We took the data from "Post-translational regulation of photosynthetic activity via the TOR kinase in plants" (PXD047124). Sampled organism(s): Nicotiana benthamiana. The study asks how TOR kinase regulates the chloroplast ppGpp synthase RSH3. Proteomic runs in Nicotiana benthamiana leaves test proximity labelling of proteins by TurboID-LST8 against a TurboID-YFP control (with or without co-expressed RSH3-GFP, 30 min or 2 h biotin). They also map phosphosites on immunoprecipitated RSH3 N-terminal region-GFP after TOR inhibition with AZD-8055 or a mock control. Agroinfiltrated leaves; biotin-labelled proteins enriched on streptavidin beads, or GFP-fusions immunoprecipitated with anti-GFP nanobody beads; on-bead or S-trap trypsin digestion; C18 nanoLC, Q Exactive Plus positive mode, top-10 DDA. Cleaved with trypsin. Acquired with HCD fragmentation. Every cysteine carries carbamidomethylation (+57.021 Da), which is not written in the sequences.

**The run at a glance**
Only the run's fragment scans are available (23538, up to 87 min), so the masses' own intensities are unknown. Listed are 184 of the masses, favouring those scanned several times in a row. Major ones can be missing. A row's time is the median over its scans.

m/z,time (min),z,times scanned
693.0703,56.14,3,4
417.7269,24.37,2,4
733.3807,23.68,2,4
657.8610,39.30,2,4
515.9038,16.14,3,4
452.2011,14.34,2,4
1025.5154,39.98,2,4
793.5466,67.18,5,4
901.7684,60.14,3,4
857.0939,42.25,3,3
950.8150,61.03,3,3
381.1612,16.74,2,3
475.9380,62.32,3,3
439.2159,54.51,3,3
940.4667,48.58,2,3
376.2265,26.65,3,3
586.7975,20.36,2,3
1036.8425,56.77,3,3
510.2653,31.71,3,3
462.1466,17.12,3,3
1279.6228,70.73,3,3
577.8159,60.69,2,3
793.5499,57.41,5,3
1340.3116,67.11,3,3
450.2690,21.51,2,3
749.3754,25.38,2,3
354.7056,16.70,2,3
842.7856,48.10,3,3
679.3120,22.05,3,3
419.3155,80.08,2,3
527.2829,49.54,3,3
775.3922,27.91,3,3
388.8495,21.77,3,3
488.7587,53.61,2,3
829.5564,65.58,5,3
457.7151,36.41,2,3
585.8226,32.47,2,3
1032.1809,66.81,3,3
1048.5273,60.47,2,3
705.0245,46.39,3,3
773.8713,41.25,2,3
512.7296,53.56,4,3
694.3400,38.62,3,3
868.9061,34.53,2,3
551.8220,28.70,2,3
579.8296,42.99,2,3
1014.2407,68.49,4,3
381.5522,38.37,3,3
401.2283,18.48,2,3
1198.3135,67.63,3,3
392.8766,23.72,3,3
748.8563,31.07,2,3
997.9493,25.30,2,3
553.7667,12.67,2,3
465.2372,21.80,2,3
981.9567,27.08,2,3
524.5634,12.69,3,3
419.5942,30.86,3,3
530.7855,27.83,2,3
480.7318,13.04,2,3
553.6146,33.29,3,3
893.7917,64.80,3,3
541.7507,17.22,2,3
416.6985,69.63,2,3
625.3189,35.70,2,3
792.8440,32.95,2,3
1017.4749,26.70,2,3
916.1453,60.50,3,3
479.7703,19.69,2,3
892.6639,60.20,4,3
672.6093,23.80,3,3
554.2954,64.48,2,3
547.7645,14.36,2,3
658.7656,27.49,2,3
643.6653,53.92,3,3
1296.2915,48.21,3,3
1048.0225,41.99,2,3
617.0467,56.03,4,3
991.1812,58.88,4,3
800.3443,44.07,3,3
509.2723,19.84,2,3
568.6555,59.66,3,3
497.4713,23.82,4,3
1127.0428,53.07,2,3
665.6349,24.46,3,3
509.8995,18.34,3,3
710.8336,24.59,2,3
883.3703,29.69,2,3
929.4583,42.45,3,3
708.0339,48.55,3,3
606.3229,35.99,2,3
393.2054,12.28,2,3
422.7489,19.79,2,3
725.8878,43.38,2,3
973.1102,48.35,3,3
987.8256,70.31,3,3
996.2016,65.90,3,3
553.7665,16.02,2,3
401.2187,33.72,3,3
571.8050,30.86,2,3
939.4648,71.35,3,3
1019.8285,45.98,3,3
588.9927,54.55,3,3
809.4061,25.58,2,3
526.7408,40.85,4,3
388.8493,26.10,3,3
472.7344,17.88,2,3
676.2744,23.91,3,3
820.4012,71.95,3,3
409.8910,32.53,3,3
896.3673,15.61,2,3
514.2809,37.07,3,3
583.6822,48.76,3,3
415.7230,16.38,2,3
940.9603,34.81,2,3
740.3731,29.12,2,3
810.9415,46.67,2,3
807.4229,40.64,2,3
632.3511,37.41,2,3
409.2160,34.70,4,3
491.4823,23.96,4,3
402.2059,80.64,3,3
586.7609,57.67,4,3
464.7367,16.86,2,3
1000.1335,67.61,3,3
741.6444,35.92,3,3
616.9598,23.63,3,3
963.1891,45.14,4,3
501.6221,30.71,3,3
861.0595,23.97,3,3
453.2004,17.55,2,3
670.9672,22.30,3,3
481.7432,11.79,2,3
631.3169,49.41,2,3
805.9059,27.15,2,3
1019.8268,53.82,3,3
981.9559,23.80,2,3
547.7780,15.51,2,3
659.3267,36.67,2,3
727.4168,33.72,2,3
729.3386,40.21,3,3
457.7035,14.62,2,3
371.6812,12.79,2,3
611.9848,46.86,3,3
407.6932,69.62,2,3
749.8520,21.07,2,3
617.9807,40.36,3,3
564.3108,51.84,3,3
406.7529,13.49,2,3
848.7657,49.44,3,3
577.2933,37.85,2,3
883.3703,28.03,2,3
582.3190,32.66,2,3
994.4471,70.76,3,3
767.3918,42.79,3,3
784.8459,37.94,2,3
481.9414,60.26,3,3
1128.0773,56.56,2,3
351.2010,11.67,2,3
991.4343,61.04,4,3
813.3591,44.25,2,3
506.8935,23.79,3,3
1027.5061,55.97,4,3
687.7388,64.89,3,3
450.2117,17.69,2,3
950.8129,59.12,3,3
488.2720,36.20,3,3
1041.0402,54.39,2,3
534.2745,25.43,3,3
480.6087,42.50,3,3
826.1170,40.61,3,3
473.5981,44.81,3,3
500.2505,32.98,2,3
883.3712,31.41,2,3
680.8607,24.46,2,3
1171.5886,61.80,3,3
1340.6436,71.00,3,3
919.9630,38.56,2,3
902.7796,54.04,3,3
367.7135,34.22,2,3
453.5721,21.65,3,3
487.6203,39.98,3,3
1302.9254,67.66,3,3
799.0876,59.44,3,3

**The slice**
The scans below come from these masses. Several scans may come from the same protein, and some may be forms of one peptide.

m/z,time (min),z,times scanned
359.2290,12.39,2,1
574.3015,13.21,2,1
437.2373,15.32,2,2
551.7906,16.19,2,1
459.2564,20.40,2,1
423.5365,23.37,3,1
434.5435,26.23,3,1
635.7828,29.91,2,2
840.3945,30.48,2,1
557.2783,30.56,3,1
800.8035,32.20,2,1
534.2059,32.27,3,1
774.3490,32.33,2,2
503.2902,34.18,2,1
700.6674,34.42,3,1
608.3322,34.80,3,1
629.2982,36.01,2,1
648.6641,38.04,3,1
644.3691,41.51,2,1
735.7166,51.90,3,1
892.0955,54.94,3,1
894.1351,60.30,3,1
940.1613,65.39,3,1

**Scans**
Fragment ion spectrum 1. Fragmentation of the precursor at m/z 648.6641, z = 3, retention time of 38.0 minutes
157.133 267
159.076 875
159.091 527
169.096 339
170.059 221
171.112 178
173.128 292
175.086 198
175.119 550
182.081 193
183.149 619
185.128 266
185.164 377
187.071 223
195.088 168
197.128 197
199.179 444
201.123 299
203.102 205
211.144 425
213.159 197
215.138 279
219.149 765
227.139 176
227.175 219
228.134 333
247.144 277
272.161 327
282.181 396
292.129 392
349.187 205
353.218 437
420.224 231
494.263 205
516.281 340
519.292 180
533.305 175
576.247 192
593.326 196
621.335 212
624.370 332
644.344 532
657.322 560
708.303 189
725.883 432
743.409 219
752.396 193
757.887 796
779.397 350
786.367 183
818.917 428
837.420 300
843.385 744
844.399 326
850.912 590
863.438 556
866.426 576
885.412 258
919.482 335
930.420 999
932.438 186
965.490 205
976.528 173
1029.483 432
Identified fragments: y4 (494.263) | y5 +Y (657.322) | y6 +E (786.367) | y7 +G (843.385) | y8 +S (930.420) | y9 +V (1029.483) | b2 +SA (159.076) | b3 +L (272.161) | b7 (624.370) | y5-64 (593.326) | y8-64 (866.426) | y9-64 (965.490) | internal ALP (282.181) | internal PIAA (353.218) | internal PIAAY (516.281)
Candidates, best first: {"SALPIAAYQVSGEYSM[Oxidation]IK": "very strong"}
From: Delta-aminolevulinic acid dehydratase (LOC104235927, A0A1U7X7J1, Nicotiana sylvestris)

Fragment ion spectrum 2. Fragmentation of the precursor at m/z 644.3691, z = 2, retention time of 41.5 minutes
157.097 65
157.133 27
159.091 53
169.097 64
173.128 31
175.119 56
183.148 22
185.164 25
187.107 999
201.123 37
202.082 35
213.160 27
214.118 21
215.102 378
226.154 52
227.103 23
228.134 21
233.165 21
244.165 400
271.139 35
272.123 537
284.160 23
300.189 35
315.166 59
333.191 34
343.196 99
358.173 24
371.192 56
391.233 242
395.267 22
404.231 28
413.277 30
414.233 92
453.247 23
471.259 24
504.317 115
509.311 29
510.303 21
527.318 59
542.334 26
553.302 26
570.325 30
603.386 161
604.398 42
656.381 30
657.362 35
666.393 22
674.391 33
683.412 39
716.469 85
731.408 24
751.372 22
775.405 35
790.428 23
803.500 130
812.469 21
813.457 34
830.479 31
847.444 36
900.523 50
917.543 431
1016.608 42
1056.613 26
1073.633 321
Identified fragments: y2 +PK (244.165) | y3 +F (391.233) | y4 +L (504.317) | y5 +V (603.386) | y6 +I (716.469) | y7 +S (803.500) | y8 +N (917.543) | y9 +V (1016.608) | y10 +G (1073.633) | b2 +DV (215.102) | b3 +G (272.123) | b4 +V (371.192) | y2-18 (226.154) | y8-17 (900.523) | y10-17 (1056.613) | a2 (187.107) | a4 (343.196) | internal VG (157.097) | internal SI-28 (173.128) | internal IV-28 (185.164) | internal SI (201.123) | internal NS (202.082) | internal IV (213.160) | internal VN (214.118) | internal GVN (271.139) | internal SIV (300.189) | internal NSI (315.166) | internal GVNS (358.173) | internal SIVL (413.277) | internal VNSI (414.233)
Candidates, best first: {"DVGVNSIVLFPK": "very strong"}
From: Delta-aminolevulinic acid dehydratase (LOC104235927, A0A1U7X7J1, Nicotiana sylvestris)

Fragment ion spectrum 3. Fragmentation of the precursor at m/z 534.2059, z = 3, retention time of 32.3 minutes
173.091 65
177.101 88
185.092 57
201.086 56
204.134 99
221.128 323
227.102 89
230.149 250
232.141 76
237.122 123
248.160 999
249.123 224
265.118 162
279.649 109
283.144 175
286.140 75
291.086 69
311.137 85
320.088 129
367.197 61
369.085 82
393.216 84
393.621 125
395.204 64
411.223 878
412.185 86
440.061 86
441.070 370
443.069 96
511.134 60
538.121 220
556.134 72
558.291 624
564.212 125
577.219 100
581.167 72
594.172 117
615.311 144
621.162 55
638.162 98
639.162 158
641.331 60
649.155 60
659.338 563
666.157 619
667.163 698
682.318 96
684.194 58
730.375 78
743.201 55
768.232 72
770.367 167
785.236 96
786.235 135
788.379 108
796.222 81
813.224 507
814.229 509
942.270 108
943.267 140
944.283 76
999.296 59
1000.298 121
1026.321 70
Identified fragments: y2 +TK (248.160) | y3 +Y (411.223) | y4 +F (558.291) | y4^2+ (279.649) | y5 +T (659.338) | y6 +E (788.379) | b4 (440.061) | b6 +PE (666.157) | b7 +F (813.224) | b8 +E (942.270) | y2-18 (230.149) | y3-18 (393.216) | y5-18 (641.331) | y6-18 (770.367) | a6 (638.162) | internal AE-28 (173.091) | internal AE (201.086) | internal TF-28 (221.128) | internal PE (227.102) | internal YT-28 (237.122) | internal TF (249.123) | internal YT (265.118) | internal FY-28 (283.144) | internal FY (311.137) | internal TFY (412.185) | b7 isotope (814.229)
Candidates, best first: {"AAEDPEFETFYTK with an iron(III) ion in place of three protons (+52.911 Da) (unlocalised)": "strong"}
From: Photosystem II D2 protein (psbD, Q3C1I4, Nicotiana sylvestris)

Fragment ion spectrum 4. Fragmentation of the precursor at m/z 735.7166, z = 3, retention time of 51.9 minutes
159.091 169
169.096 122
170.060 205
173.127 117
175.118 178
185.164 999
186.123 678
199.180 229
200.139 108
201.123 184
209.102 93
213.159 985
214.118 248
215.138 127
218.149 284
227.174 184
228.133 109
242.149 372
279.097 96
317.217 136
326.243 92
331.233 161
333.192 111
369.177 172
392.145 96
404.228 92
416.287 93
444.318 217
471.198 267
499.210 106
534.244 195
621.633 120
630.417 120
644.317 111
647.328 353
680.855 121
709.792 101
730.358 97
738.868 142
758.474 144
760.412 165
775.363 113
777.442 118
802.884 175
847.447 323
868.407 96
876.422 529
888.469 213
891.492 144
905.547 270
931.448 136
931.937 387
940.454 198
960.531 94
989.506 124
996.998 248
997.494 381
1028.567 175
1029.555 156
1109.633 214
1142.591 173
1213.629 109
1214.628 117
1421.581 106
Identified fragments: y2 +AK (218.149) | y3 +L (331.233) | y4 +L (444.318) | y7 +AFD (777.442) | y8 +N (891.492) | y10 +NH (1142.591) | y11 +A (1213.629) | y12^2+ +F (680.855) | y14^2+ +ED (802.884) | y15^2+ +F (876.422) | y16^2+ +Q (940.454) | y17^2+ +I (996.998) | b2 +VL (213.159) | b3 +I (326.243) | y2-18 (200.139) | y2-17 (201.123) | y16-18^2+ (931.448) | y16-17^2+ (931.937) | a2 (185.164) | internal LI-28 (199.180) | internal LI (227.174) | internal IQ (242.149) | internal FED (392.145) | y17^2+ isotope (997.494) | y11 isotope (1214.628)
Candidates, best first: {"VLIQFEDFANHNAFDLLAK": "very strong"}
From: Malic enzyme (LOC104223107, A0A1U7WDN8, Nicotiana sylvestris)

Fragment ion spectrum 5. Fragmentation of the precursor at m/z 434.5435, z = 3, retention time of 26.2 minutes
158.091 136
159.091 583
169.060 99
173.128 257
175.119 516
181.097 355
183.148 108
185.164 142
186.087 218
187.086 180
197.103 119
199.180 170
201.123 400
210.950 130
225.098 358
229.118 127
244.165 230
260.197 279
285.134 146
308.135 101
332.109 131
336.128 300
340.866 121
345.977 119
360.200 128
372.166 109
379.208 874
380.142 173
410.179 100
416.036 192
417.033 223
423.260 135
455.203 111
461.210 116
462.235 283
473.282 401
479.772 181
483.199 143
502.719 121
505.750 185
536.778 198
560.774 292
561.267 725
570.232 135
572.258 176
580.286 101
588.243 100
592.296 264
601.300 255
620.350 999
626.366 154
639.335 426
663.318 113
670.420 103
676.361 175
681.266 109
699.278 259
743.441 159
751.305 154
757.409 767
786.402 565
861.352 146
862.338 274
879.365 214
Identified fragments: y2 +IK (260.197) | y3 +Y (423.260) | y5 +SE (639.335) | y6 +F (786.402) | y7^2+ +H (462.235) | y8^2+ +S (505.750) | b7 (879.365) | y9-18^2+ (560.774) | y9-17^2+ (561.267) | b7-18 (861.352) | b7-17 (862.338) | internal SHF (372.166) | internal SEY (380.142)
Candidates, best first: {"YQSHFSEYIK": "very strong"}
From: 60S ribosomal protein L5 (LOC104218989, A0A1U7VZU9, Nicotiana sylvestris)

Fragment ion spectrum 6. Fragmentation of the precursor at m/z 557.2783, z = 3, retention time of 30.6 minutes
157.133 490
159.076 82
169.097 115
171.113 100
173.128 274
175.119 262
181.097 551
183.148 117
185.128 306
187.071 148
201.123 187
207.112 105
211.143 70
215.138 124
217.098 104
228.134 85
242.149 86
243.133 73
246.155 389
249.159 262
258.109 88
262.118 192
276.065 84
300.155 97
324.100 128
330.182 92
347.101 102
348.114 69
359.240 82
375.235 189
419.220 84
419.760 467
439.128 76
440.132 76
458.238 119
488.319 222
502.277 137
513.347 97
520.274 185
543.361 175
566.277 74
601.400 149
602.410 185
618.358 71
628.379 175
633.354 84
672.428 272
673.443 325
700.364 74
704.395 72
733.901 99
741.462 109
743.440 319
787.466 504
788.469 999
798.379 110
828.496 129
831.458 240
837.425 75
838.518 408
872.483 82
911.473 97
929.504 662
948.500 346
Identified fragments: y1 +R (175.119) | y2 +A (246.155) | y3^2+ +D (181.097) | y4 +P (458.238) | y6 +EI (700.364) | y7 +H (837.425) | y7^2+ (419.220) | b2 +FN (262.118)
Candidates, best first: {"FNIEVETHEIPDAR": "strong"}
From: Probable ATP synthase 24 kDa subunit, mitochondrial (LOC104234860, A0A1U7XJY3, Nicotiana sylvestris)

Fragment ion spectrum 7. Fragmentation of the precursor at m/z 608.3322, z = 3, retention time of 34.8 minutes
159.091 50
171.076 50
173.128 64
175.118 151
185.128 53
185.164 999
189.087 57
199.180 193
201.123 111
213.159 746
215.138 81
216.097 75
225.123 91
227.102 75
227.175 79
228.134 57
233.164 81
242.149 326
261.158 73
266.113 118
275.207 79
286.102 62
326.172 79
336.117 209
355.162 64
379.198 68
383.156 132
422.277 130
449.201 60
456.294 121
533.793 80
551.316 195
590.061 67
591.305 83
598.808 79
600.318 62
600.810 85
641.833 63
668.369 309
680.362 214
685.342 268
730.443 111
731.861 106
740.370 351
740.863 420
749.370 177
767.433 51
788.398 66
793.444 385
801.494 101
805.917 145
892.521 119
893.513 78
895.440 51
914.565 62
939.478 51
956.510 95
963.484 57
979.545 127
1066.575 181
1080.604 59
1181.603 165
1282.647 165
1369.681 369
Identified fragments: y2 +KK (275.207) | y3 +F (422.277) | y4 +E (551.316) | y5 +E (680.362) | y6 +L (793.444) | y7 +V (892.521) | y8 +S (979.545) | y9 +S (1066.575) | y9^2+ (533.793) | y10 +D (1181.603) | y10^2+ (591.305) | y11 +T (1282.647) | y11^2+ (641.833) | y12 +S (1369.681) | y12^2+ (685.342) | y13^2+ +Q (749.370) | y14^2+ +I (805.917) | b2 +VL (213.159) | y13-17^2+ (740.863) | b7-17 (740.370) | a2 (185.164) | internal ST-18 (171.076) | internal ST (189.087) | internal LI-28 (199.180) | internal QS (216.097) | internal LI (227.175) | internal IQ (242.149)
Candidates, best first: {"VLIQSTDSSVLEEFKK": "very strong"}
From: glycerophosphodiester phosphodiesterase (NtGPDL, Q2WGN6, Nicotiana tabacum)

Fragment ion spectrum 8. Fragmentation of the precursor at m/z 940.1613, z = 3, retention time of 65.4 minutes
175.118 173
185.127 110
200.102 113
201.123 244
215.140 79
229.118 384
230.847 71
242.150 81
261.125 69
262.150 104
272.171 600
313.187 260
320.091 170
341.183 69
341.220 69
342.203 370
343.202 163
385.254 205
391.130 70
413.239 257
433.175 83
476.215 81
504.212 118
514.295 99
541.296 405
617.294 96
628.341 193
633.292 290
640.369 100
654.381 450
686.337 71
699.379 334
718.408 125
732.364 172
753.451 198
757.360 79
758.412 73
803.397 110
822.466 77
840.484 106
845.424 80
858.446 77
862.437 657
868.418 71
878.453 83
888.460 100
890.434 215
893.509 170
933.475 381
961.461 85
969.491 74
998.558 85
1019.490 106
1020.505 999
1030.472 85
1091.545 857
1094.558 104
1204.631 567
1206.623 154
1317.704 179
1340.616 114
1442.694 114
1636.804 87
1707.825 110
Identified fragments: y1 +R (175.118) | y2 +P (272.171) | y3 +L (385.254) | y4 +E (514.295) | y5 +N (628.341) | y6 +A (699.379) | y7 +Y (862.437) | y8 +A (933.475) | y9 +S (1020.505) | y10 +A (1091.545) | y11 +L (1204.631) | y12 +I (1317.704) | y15 +GDM[Oxidation] (1636.804) | y16 +A (1707.825) | b2 +DI (229.118) | b3 +I (342.203) | b4 +A (413.239) | b5 +Q (541.296) | b6 +I (654.381) | b7 +V (753.451) | b8 +S (840.484) | b10 +AS (998.558) | y6-18^2+ (341.183) | y7-17 (845.424) | b8-18 (822.466) | b9-18 (893.509) | a2 (201.123) | internal IA (185.127) | internal AQ (200.102) | internal QI (242.150) | internal M[Oxidation]I (261.125) | internal IAQ (313.187) | internal GDM[Oxidation] (320.091) | internal QIV (341.220) | internal AGDM[Oxidation] (391.130) | internal GDM[Oxidation]I (433.175)
Candidates, best first: {"DIIAQIVSASIAGDM[Oxidation]ILASAYANELPR": "very strong"}
From: 60S ribosomal protein L5 (LOC104218989, A0A1U7VZU9, Nicotiana sylvestris)

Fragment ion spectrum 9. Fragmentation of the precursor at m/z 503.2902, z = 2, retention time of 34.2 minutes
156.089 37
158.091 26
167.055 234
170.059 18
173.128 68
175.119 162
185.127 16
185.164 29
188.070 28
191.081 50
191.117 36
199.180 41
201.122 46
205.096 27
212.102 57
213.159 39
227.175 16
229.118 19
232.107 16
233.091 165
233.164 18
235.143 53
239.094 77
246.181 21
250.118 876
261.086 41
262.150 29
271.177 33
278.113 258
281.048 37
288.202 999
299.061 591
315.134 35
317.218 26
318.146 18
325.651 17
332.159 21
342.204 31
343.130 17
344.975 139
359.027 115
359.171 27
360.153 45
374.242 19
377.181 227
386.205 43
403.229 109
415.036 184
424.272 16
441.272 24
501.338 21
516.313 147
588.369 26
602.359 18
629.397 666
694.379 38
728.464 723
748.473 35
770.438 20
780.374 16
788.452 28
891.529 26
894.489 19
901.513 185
Identified fragments: y1 +R (175.119) | y2 +I (288.202) | y3 +D (403.229) | y4 +I (516.313) | y5 +L (629.397) | y6 +V (728.464) | y7 +Y (891.529) | b2 +NY (278.113) | b3 +V (377.181) | y1-17 (158.091) | y2-17 (271.177) | y3-17 (386.205) | b2-17 (261.086) | b3-18 (359.171) | b3-17 (360.153) | a2 (250.118) | internal VL-28 (185.164) | internal LI-28 (199.180) | internal ID-28 (201.122) | internal VL (213.159) | internal LI (227.175) | internal ID (229.118) | internal LID (342.204) | internal VLID (441.272)
Candidates, best first: {"NYVLIDIR": "very strong"}
From: Calcium-sensing receptor (NbCAS, K7ZLE1, Nicotiana benthamiana)

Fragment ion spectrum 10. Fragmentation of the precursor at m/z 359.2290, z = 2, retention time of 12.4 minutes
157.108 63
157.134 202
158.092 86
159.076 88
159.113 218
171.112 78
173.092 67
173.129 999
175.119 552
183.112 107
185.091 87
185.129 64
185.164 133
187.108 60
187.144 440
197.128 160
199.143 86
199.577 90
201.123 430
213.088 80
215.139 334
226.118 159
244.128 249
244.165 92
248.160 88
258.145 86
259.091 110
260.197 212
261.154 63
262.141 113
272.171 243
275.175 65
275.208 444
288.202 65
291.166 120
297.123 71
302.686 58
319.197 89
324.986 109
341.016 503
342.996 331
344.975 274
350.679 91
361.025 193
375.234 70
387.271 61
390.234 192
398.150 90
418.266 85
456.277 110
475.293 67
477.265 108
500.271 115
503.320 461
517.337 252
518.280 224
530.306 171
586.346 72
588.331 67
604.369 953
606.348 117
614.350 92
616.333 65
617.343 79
Identified fragments: y2 +TK (248.160) | y3 +A (319.197) | y4 +A (390.234) | y5 +I (503.320) | y6 +T (604.369) | y6^2+ (302.686) | b2 +IT (215.139) | y4-17^2+ (187.108) | b2-18 (197.128) | a2 (187.144) | internal AAT-18 (226.118) | internal AAT (244.128)
Candidates, best first: {"ITIAATK": "weak"}

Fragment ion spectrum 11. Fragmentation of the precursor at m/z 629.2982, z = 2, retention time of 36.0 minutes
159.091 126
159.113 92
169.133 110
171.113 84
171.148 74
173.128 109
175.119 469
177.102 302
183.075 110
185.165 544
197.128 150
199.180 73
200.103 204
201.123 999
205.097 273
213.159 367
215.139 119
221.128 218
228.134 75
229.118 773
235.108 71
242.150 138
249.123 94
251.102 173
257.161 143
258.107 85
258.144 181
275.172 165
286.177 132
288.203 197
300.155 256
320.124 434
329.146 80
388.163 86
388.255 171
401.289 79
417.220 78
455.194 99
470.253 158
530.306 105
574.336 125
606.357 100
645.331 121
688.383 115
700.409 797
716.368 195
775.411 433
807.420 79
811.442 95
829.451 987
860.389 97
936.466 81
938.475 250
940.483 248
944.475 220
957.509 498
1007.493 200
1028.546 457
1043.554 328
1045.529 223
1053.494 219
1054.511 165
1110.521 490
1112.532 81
Identified fragments: y2 +QK (275.172) | y3 +L (388.255) | y4 +W (574.336) | y5 +N (688.383) | y6 +S (775.411) | y7 +Y (938.475) | y8 +D (1053.494) | y9 +G (1110.521) | b2 +FG (205.097) | b3 +D (320.124) | y2-18 (257.161) | y2-17 (258.144) | a2 (177.102) | internal SNW (388.163) | immonium W (159.091)
Candidates, best first: {"FGDYSNWLQK": "very strong"}
From: Tetraspanin-8-like (LOC104238356, A0A1U7XG05, Nicotiana sylvestris)

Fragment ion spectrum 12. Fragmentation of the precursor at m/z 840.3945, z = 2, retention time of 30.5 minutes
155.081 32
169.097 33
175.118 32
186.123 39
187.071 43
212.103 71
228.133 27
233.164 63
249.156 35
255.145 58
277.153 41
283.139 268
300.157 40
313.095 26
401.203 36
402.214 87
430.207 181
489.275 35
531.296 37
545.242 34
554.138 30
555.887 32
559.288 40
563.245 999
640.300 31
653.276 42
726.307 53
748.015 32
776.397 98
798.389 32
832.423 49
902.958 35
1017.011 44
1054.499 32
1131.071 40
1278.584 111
Identified fragments: y5 (653.276) | y11 (1278.584) | b2 +GE (187.071) | b3 +L (300.157) | b4 +T (401.203)
Candidates, best first: {"GELTPAQTLDQMCSK selected as M+1": "strong"}
From: Calcium-sensing receptor (NbCAS, K7ZLE1, Nicotiana benthamiana)

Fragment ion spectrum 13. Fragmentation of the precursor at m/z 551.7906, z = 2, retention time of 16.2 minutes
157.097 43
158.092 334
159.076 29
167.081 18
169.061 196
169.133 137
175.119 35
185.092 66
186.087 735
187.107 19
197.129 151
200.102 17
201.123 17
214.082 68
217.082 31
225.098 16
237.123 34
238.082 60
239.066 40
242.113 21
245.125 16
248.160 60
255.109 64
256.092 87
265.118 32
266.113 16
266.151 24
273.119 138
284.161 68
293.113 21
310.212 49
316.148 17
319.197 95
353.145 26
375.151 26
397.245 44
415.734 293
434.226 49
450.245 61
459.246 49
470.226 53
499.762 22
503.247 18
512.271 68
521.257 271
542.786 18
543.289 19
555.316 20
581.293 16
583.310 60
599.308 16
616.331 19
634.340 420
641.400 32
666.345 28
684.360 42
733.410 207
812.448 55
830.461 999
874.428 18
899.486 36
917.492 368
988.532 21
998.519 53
Identified fragments: y2 +TK (248.160) | y3 +A (319.197) | y4 +D (434.226) | y5 +S (521.257) | y6 +I (634.340) | y7 +V (733.410) | y8 +P (830.461) | y8^2+ (415.734) | y9 +S (917.492) | y9^2+ (459.246) | y10 +A (988.532) | b2 +NA (186.087) | b3 +S (273.119) | y5-18 (503.247) | y6-18 (616.331) | y8-18 (812.448) | y9-18 (899.486) | y9-18^2+ (450.245) | b2-17 (169.061) | b3-18 (255.109) | b3-17 (256.092) | b4-17 (353.145) | a2 (158.092) | a3 (245.125) | p-18^2+ (542.786) | internal SP-28 (157.097) | internal AS (159.076) | internal SP-18 (167.081) | internal PV-28 (169.133) | internal SP (185.092) | internal PV (197.129) | internal IS (201.123) | internal SPV-18 (266.151) | internal SPV (284.161) | internal PVI (310.212) | internal ISD (316.148) | internal SDAT (375.151) | internal SPVI (397.245) | internal PVISD (512.271) | internal PVISDA (583.310) | p-18^2+ isotope (543.289)
Candidates, best first: {"NASPVISDATK": "very strong"}
From: Calcium-sensing receptor (NbCAS, K7ZLE1, Nicotiana benthamiana)

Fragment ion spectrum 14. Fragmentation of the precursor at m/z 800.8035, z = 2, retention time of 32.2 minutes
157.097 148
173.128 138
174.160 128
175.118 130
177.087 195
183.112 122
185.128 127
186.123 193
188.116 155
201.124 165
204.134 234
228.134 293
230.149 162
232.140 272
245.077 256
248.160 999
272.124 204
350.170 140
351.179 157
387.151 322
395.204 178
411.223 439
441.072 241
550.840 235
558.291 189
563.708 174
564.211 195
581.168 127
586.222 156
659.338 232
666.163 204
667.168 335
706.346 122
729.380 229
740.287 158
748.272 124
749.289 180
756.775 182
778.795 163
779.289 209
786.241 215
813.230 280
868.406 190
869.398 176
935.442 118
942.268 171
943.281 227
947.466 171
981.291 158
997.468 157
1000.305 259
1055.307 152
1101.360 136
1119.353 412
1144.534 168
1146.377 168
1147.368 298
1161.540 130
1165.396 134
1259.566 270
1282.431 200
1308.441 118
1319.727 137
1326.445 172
Same neutral mass as scan 3, at another charge and at about the same time. A modification may sit on another residue here, which would move the fragments between the two sites. Recurring here: scan 3's b6, b7, b8, y2, y3, y4 and y5.
Identified fragments: y2 +TK (248.160) | y3 +Y (411.223) | y4 +F (558.291) | y5 +T (659.338) | y7 +FE (935.442) | b3 +AAE (272.124) | b4 +D (387.151) | b6 +PE[Cation:Fe] (666.163) | b7 +F (813.230) | b8 +E (942.268) | y2-18 (230.149) | y12-17^2+ (756.775)
Candidates, best first: {"AAEDPEFETFYTK with an iron(III) ion in place of three protons (+52.911 Da) (unlocalised)": "strong"}
From: Photosystem II D2 protein (psbD, Q3C1I4, Nicotiana sylvestris)

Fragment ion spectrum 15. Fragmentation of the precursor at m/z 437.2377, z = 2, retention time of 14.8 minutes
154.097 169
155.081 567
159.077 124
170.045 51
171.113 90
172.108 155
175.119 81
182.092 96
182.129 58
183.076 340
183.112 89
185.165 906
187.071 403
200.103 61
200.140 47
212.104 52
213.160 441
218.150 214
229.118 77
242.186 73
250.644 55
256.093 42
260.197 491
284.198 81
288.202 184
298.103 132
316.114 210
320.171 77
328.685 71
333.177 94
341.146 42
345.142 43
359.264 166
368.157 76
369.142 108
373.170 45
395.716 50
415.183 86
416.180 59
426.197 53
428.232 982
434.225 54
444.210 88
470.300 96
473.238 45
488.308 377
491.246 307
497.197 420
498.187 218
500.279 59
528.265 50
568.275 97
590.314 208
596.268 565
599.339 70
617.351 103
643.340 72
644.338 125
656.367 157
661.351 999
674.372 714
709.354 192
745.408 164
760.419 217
Identified fragments: y2 +LK (260.197) | y3 +V (359.264) | y4 +E (488.308) | y5 +E (617.351) | y6 +G (674.372) | y7 +A (745.408) | b2 +QA (200.103) | y2-18 (242.186) | y4-18 (470.300) | y5-18 (599.339) | y6-18 (656.367) | y6-18^2+ (328.685) | b2-18 (182.092) | b2-17 (183.076) | b4-18 (368.157) | b4-17 (369.142) | b5-18 (497.197) | b5-17 (498.187) | b6-18 (596.268) | b7-18 (709.354) | a2 (172.108) | p-18^2+ (428.232) | internal GE-28 (159.077) | internal GE (187.071) | internal EV (229.118) | internal GEE-18 (298.103) | internal GEE (316.114) | internal GEEV (415.183)
Candidates, best first: {"QAGEEVLK": "very strong"}
From: Calcium-sensing receptor (NbCAS, K7ZLE1, Nicotiana benthamiana)
Looks chimeric with: IVAVGTDAK/2 at m/z 437.26, with b2 (213.160) | y2 (218.150) | b3 (284.198) | y3 (333.177) | y4 (434.225) | y5 (491.246) | y6 (590.314) | y7 (661.351) | y8 (760.419)

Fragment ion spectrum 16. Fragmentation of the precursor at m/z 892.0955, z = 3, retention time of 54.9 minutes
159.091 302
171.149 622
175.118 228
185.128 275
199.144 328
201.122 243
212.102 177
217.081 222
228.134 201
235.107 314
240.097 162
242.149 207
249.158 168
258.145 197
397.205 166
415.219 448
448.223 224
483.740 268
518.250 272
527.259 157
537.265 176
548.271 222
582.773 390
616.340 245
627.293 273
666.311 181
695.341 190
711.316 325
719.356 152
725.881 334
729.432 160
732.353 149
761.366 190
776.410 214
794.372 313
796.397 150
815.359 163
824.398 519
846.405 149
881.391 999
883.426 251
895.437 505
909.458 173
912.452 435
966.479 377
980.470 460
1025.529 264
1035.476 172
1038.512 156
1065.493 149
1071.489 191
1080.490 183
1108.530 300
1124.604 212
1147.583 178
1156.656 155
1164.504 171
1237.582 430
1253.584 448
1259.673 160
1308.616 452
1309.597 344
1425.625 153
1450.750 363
Identified fragments: y4 (537.265) | y5 +E (666.311) | y6 +Q (794.372) | y7 +S (881.391) | y8 +V (980.470) | y9 +Q (1108.530) | y10 +E (1237.582) | y11 +A (1308.616) | b6 (711.316) | b7 +L (824.398) | b8 +A (895.437) | b8^2+ (448.223) | b9 +A (966.479) | b9^2+ (483.740) | b10^2+ +S (527.259) | b12 +EA (1253.584) | b12^2+ (627.293) | b14^2+ +LA (719.356) | y2-18 (258.145) | y15-17^2+ (846.405) | b10-18^2+ (518.250) | b11-18^2+ (582.773) | internal LA (185.128) | internal SE (217.081) | internal QV (228.134)
Candidates, best first: {"VHDDMLLAASEALAEQVSQENFEK": "very strong"}
From: Malic enzyme (LOC104223107, A0A1U7WDN8, Nicotiana sylvestris)

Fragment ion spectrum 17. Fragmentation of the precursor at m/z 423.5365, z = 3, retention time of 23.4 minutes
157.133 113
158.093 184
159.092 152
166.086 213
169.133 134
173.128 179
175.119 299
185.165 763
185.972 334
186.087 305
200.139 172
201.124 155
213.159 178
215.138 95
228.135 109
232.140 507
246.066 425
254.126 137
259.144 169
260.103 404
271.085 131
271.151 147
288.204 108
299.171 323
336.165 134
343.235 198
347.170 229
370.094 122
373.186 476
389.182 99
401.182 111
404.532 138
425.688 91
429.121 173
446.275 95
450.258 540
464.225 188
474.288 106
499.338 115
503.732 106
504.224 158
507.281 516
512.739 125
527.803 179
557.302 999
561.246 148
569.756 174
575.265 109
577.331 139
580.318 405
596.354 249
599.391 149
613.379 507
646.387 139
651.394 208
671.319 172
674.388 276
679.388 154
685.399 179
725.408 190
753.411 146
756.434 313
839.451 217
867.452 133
Identified fragments: -
Candidates, best first: no reliable match

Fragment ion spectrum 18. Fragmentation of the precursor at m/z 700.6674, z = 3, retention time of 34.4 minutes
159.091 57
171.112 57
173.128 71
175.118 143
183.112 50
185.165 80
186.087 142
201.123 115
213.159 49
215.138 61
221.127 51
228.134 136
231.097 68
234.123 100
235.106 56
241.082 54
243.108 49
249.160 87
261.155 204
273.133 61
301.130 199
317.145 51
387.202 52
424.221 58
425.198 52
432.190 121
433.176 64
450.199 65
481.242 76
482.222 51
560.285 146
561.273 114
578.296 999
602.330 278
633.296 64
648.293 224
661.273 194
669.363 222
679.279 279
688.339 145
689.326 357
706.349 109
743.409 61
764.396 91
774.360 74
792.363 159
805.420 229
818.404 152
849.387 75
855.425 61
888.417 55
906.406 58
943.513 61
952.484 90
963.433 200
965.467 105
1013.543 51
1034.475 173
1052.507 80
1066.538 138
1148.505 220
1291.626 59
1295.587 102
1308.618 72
Identified fragments: y2 +NK (261.155) | y3 +Y (424.221) | y4 +G (481.242) | y5 +P (578.296) | y6 +Q (706.349) | y7 +V (805.420) | y8 +F (952.484) | y9 +N (1066.538) | y13 (1308.618) | b2 +HY (301.130) | b5 +YNT (679.279) | b6 +L (792.363) | b7 +G (849.387) | b7^2+ (425.198) | b8 +G (906.406) | b9 +G (963.433) | b9^2+ (482.222) | b10 +A (1034.475) | b11 +N (1148.505) | b12 +F (1295.587) | b12^2+ (648.293) | y5-17 (561.273) | y6-17 (689.326) | y13-17 (1291.626) | b5-18 (661.273) | b6-18 (774.360) | b8-18 (888.417) | a2 (273.133) | internal LG (171.112) | internal AN (186.087) | internal TL (215.138) | internal VQ (228.134) | internal GAN (243.108) | internal PGYN (432.190)
Candidates, best first: {"HYYNTLGGGANFVQPGYNK": "very strong"}
From: Aquaporin PIP2-7 (LOC104231461, A0A1U7X799, Nicotiana sylvestris)

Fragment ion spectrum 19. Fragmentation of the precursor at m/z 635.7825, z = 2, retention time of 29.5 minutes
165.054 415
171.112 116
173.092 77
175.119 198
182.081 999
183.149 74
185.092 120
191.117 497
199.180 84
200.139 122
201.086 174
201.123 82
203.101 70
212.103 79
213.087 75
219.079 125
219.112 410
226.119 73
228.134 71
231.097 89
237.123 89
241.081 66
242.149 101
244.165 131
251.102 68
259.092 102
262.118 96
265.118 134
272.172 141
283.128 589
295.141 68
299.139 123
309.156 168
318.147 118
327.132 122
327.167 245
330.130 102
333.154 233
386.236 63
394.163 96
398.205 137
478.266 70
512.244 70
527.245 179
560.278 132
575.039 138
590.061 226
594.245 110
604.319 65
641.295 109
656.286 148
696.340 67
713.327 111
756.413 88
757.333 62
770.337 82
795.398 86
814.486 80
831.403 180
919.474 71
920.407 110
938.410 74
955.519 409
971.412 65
Identified fragments: y1 +Y (182.081) | y2 +T (283.128) | y8 (938.410) | b2 +AF (219.112) | b3 +N (333.154) | y2-18 (265.118) | y3-18 (394.163) | y5-18 (594.245) | y8-18 (920.407) | b7-17 (713.327) | b9-17 (971.412) | a2 (191.117) | internal PTQ-18 (309.156) | internal PTQ (327.167) | internal AEE (330.130) | internal PTQA (398.205) | internal PTQAE (527.245) | internal PTQAEE (656.286)
Candidates, best first: {"AFNPTQAEETY": "moderate"}
From: Photosystem II D2 protein (psbD, Q3C1I4, Nicotiana sylvestris), if the peptide is right

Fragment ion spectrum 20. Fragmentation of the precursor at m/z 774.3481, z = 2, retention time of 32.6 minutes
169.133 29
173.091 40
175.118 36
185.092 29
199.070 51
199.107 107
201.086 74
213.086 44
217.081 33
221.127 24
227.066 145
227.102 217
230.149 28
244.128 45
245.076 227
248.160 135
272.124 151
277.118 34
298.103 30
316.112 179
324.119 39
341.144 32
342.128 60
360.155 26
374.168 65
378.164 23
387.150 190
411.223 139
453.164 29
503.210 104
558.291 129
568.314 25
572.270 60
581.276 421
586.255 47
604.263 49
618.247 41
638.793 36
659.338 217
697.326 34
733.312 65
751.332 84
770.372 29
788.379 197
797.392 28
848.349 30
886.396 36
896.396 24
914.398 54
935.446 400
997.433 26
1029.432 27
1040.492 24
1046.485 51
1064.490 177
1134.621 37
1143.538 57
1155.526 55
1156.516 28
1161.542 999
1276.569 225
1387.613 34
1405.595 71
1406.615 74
Compared with scan 14, this peptide measures about 52.91 Da lighter. Recurring here: scan 14's b3, b4, y2, y3, y4, y5 and y7.
Identified fragments: y2 +TK (248.160) | y3 +Y (411.223) | y4 +F (558.291) | y5 +T (659.338) | y6 +E (788.379) | y7 +F (935.446) | y8 +E (1064.490) | y9 +P (1161.542) | y9^2+ (581.276) | y10 +D (1276.569) | y10^2+ (638.793) | b3 +AAE (272.124) | b4 +D (387.150) | y2-18 (230.149) | y6-18 (770.372) | y8-18 (1046.485) | y9-18 (1143.538) | y9-18^2+ (572.270) | a3 (244.128) | internal AE-28 (173.091) | internal DP-28 (185.092) | internal PE-28 (199.107) | internal AE (201.086) | internal DP (213.086) | internal ED-28 (217.081) | internal ED-18 (227.066) | internal PE (227.102) | internal ED (245.076) | internal EF (277.118) | internal AED-18 (298.103) | internal AED (316.112) | internal EDP-18 (324.119) | internal EDP (342.128) | internal FET-18 (360.155) | internal PEF (374.168) | internal FET (378.164) | internal PEFE (503.210) | internal PEFET (604.263) | internal PEFETF (751.332)
Candidates, best first: {"AAEDPEFETFYTK": "very strong"}
From: Photosystem II D2 protein (psbD, Q3C1I4, Nicotiana sylvestris)

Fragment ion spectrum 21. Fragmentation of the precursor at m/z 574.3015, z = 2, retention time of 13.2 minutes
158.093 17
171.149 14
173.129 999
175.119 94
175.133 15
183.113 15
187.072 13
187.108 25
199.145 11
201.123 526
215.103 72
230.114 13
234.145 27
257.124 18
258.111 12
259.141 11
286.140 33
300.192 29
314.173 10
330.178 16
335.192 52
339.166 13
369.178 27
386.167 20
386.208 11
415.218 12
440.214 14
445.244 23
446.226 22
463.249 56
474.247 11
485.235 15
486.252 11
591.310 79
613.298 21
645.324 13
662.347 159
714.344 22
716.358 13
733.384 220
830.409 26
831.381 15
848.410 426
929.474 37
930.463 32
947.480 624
Identified fragments: y2 +SK (234.145) | y3 +T (335.192) | y4 +Q (463.249) | y5 +Q (591.310) | y6 +A (662.347) | y7 +A (733.384) | y8 +D (848.410) | y9 +V (947.480) | y9^2+ (474.247) | b2 +TV (201.123) | b3 +V (300.192) | b4 +D (415.218) | b5 +A (486.252) | y4-18 (445.244) | y4-17 (446.226) | y6-17 (645.324) | y7-17 (716.358) | y8-17 (831.381) | y9-18 (929.474) | b2-18 (183.113) | a2 (173.129) | internal VV-28 (171.149) | internal DA (187.072) | internal VD-28 (187.108) | internal VV (199.145) | internal VD (215.103) | internal QT (230.114) | internal QQ (257.124) | internal DAA (258.111) | internal VDA (286.140) | internal VVD (314.173) | internal DAAQ (386.167)
Candidates, best first: {"TVVDAAQQTSK": "very strong"}
From: Calcium-sensing receptor (NbCAS, K7ZLE1, Nicotiana benthamiana)

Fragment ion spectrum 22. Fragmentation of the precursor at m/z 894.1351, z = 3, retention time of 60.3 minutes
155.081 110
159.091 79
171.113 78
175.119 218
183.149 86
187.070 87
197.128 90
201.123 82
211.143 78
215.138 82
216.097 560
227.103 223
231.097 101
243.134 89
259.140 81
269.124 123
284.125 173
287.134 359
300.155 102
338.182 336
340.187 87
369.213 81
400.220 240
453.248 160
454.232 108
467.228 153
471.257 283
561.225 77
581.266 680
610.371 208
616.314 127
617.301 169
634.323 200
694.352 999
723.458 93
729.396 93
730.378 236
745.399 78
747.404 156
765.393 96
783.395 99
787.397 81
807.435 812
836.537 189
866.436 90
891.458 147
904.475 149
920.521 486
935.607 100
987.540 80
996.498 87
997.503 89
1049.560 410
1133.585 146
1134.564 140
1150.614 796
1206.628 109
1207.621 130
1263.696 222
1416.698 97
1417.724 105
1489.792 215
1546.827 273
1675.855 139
Identified fragments: -
Candidates, best first: unknown

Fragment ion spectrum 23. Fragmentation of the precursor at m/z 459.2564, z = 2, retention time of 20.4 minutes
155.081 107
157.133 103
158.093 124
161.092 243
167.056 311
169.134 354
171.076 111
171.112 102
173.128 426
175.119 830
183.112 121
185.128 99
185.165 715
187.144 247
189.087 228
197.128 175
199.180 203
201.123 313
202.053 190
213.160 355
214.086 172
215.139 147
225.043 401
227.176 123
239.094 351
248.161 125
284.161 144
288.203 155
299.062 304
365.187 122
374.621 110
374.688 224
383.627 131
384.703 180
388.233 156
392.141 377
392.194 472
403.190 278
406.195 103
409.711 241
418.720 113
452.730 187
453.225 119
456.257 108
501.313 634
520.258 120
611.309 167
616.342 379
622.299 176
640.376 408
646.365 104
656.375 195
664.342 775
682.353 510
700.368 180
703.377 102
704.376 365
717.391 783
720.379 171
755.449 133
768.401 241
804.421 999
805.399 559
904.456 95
Identified fragments: y1 +R (175.119) | y3 +NV (388.233) | y4 +L (501.313) | y5 +D (616.342) | y6 +T (717.391) | y7 +S (804.421) | b2 +LS (201.123) | y1-17 (158.093) | y6-17 (700.368) | b2-18 (183.112) | b3-18 (284.161) | a2 (173.128)
Candidates, best first: {"LSTDLNVR": "very strong"}
From: Miraculin-like (LOC104248956, A0A1U7YWR0, Nicotiana sylvestris)

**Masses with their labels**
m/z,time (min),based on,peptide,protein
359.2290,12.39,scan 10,ITIAATK (uncertain),-
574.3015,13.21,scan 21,TVVDAAQQTSK,NbCAS
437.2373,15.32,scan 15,QAGEEVLK,NbCAS
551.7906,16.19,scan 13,NASPVISDATK,NbCAS
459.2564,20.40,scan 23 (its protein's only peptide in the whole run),LSTDLNVR,Miraculin-like (A0A1U7YWR0) (rests on one peptide)
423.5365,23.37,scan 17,unknown,-
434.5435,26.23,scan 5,YQSHFSEYIK,60S ribosomal protein L5 (A0A1U7VZU9)
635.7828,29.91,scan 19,AFNPTQAEETY (uncertain),"psbD, if the peptide is right"
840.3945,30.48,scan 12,GELTPAQTLDQMCSK selected as M+1,NbCAS
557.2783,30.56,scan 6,FNIEVETHEIPDAR,"Probable ATP synthase 24 kDa subunit, mitochondrial (A0A1U7XJY3)"
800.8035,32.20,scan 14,"AAEDPEFETFYTK and an iron(III) ion in place of three protons (+52.911 Da), position not fixed by the fragments",psbD
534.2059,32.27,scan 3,"AAEDPEFETFYTK, carrying an iron(III) ion in place of three protons (+52.911 Da) at an undetermined site",psbD
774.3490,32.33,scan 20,AAEDPEFETFYTK,psbD
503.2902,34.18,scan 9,NYVLIDIR,NbCAS
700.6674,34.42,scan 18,HYYNTLGGGANFVQPGYNK,Aquaporin PIP2-7 (A0A1U7X799)
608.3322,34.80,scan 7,VLIQSTDSSVLEEFKK,NtGPDL
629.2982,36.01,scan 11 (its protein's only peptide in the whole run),FGDYSNWLQK,Tetraspanin-8-like (A0A1U7XG05) (rests on one peptide)
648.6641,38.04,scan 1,SALPIAAYQVSGEYSM[Oxidation]IK,Delta-aminolevulinic acid dehydratase (A0A1U7X7J1)
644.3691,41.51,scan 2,DVGVNSIVLFPK,Delta-aminolevulinic acid dehydratase (A0A1U7X7J1)
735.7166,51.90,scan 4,VLIQFEDFANHNAFDLLAK,Malic enzyme (A0A1U7WDN8)
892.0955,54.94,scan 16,VHDDMLLAASEALAEQVSQENFEK,Malic enzyme (A0A1U7WDN8)
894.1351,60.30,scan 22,unknown,-
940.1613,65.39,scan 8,DIIAQIVSASIAGDM[Oxidation]ILASAYANELPR,60S ribosomal protein L5 (A0A1U7VZU9)

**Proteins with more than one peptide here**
- Scans 1 and 2: 2 peptides of Delta-aminolevulinic acid dehydratase (LOC104235927, A0A1U7X7J1, Nicotiana sylvestris). These scans cover residues 170-181 and 367-384 of its 430 residues.
- Scans 4 and 16: 2 peptides of Malic enzyme (LOC104223107, A0A1U7WDN8, Nicotiana sylvestris). These scans cover residues 328-346 and 562-585 of its 642 residues.
- Scans 5 and 8: 2 peptides of 60S ribosomal protein L5 (LOC104218989, A0A1U7VZU9, Nicotiana sylvestris). These scans cover residues 59-85 and 218-227 of its 302 residues.
- Scans 9, 12, 13, 15 and 21: 5 peptides of Calcium-sensing receptor (NbCAS, K7ZLE1, Nicotiana benthamiana). These scans cover residues 121-139, 161-171 and 225-247 of its 394 residues.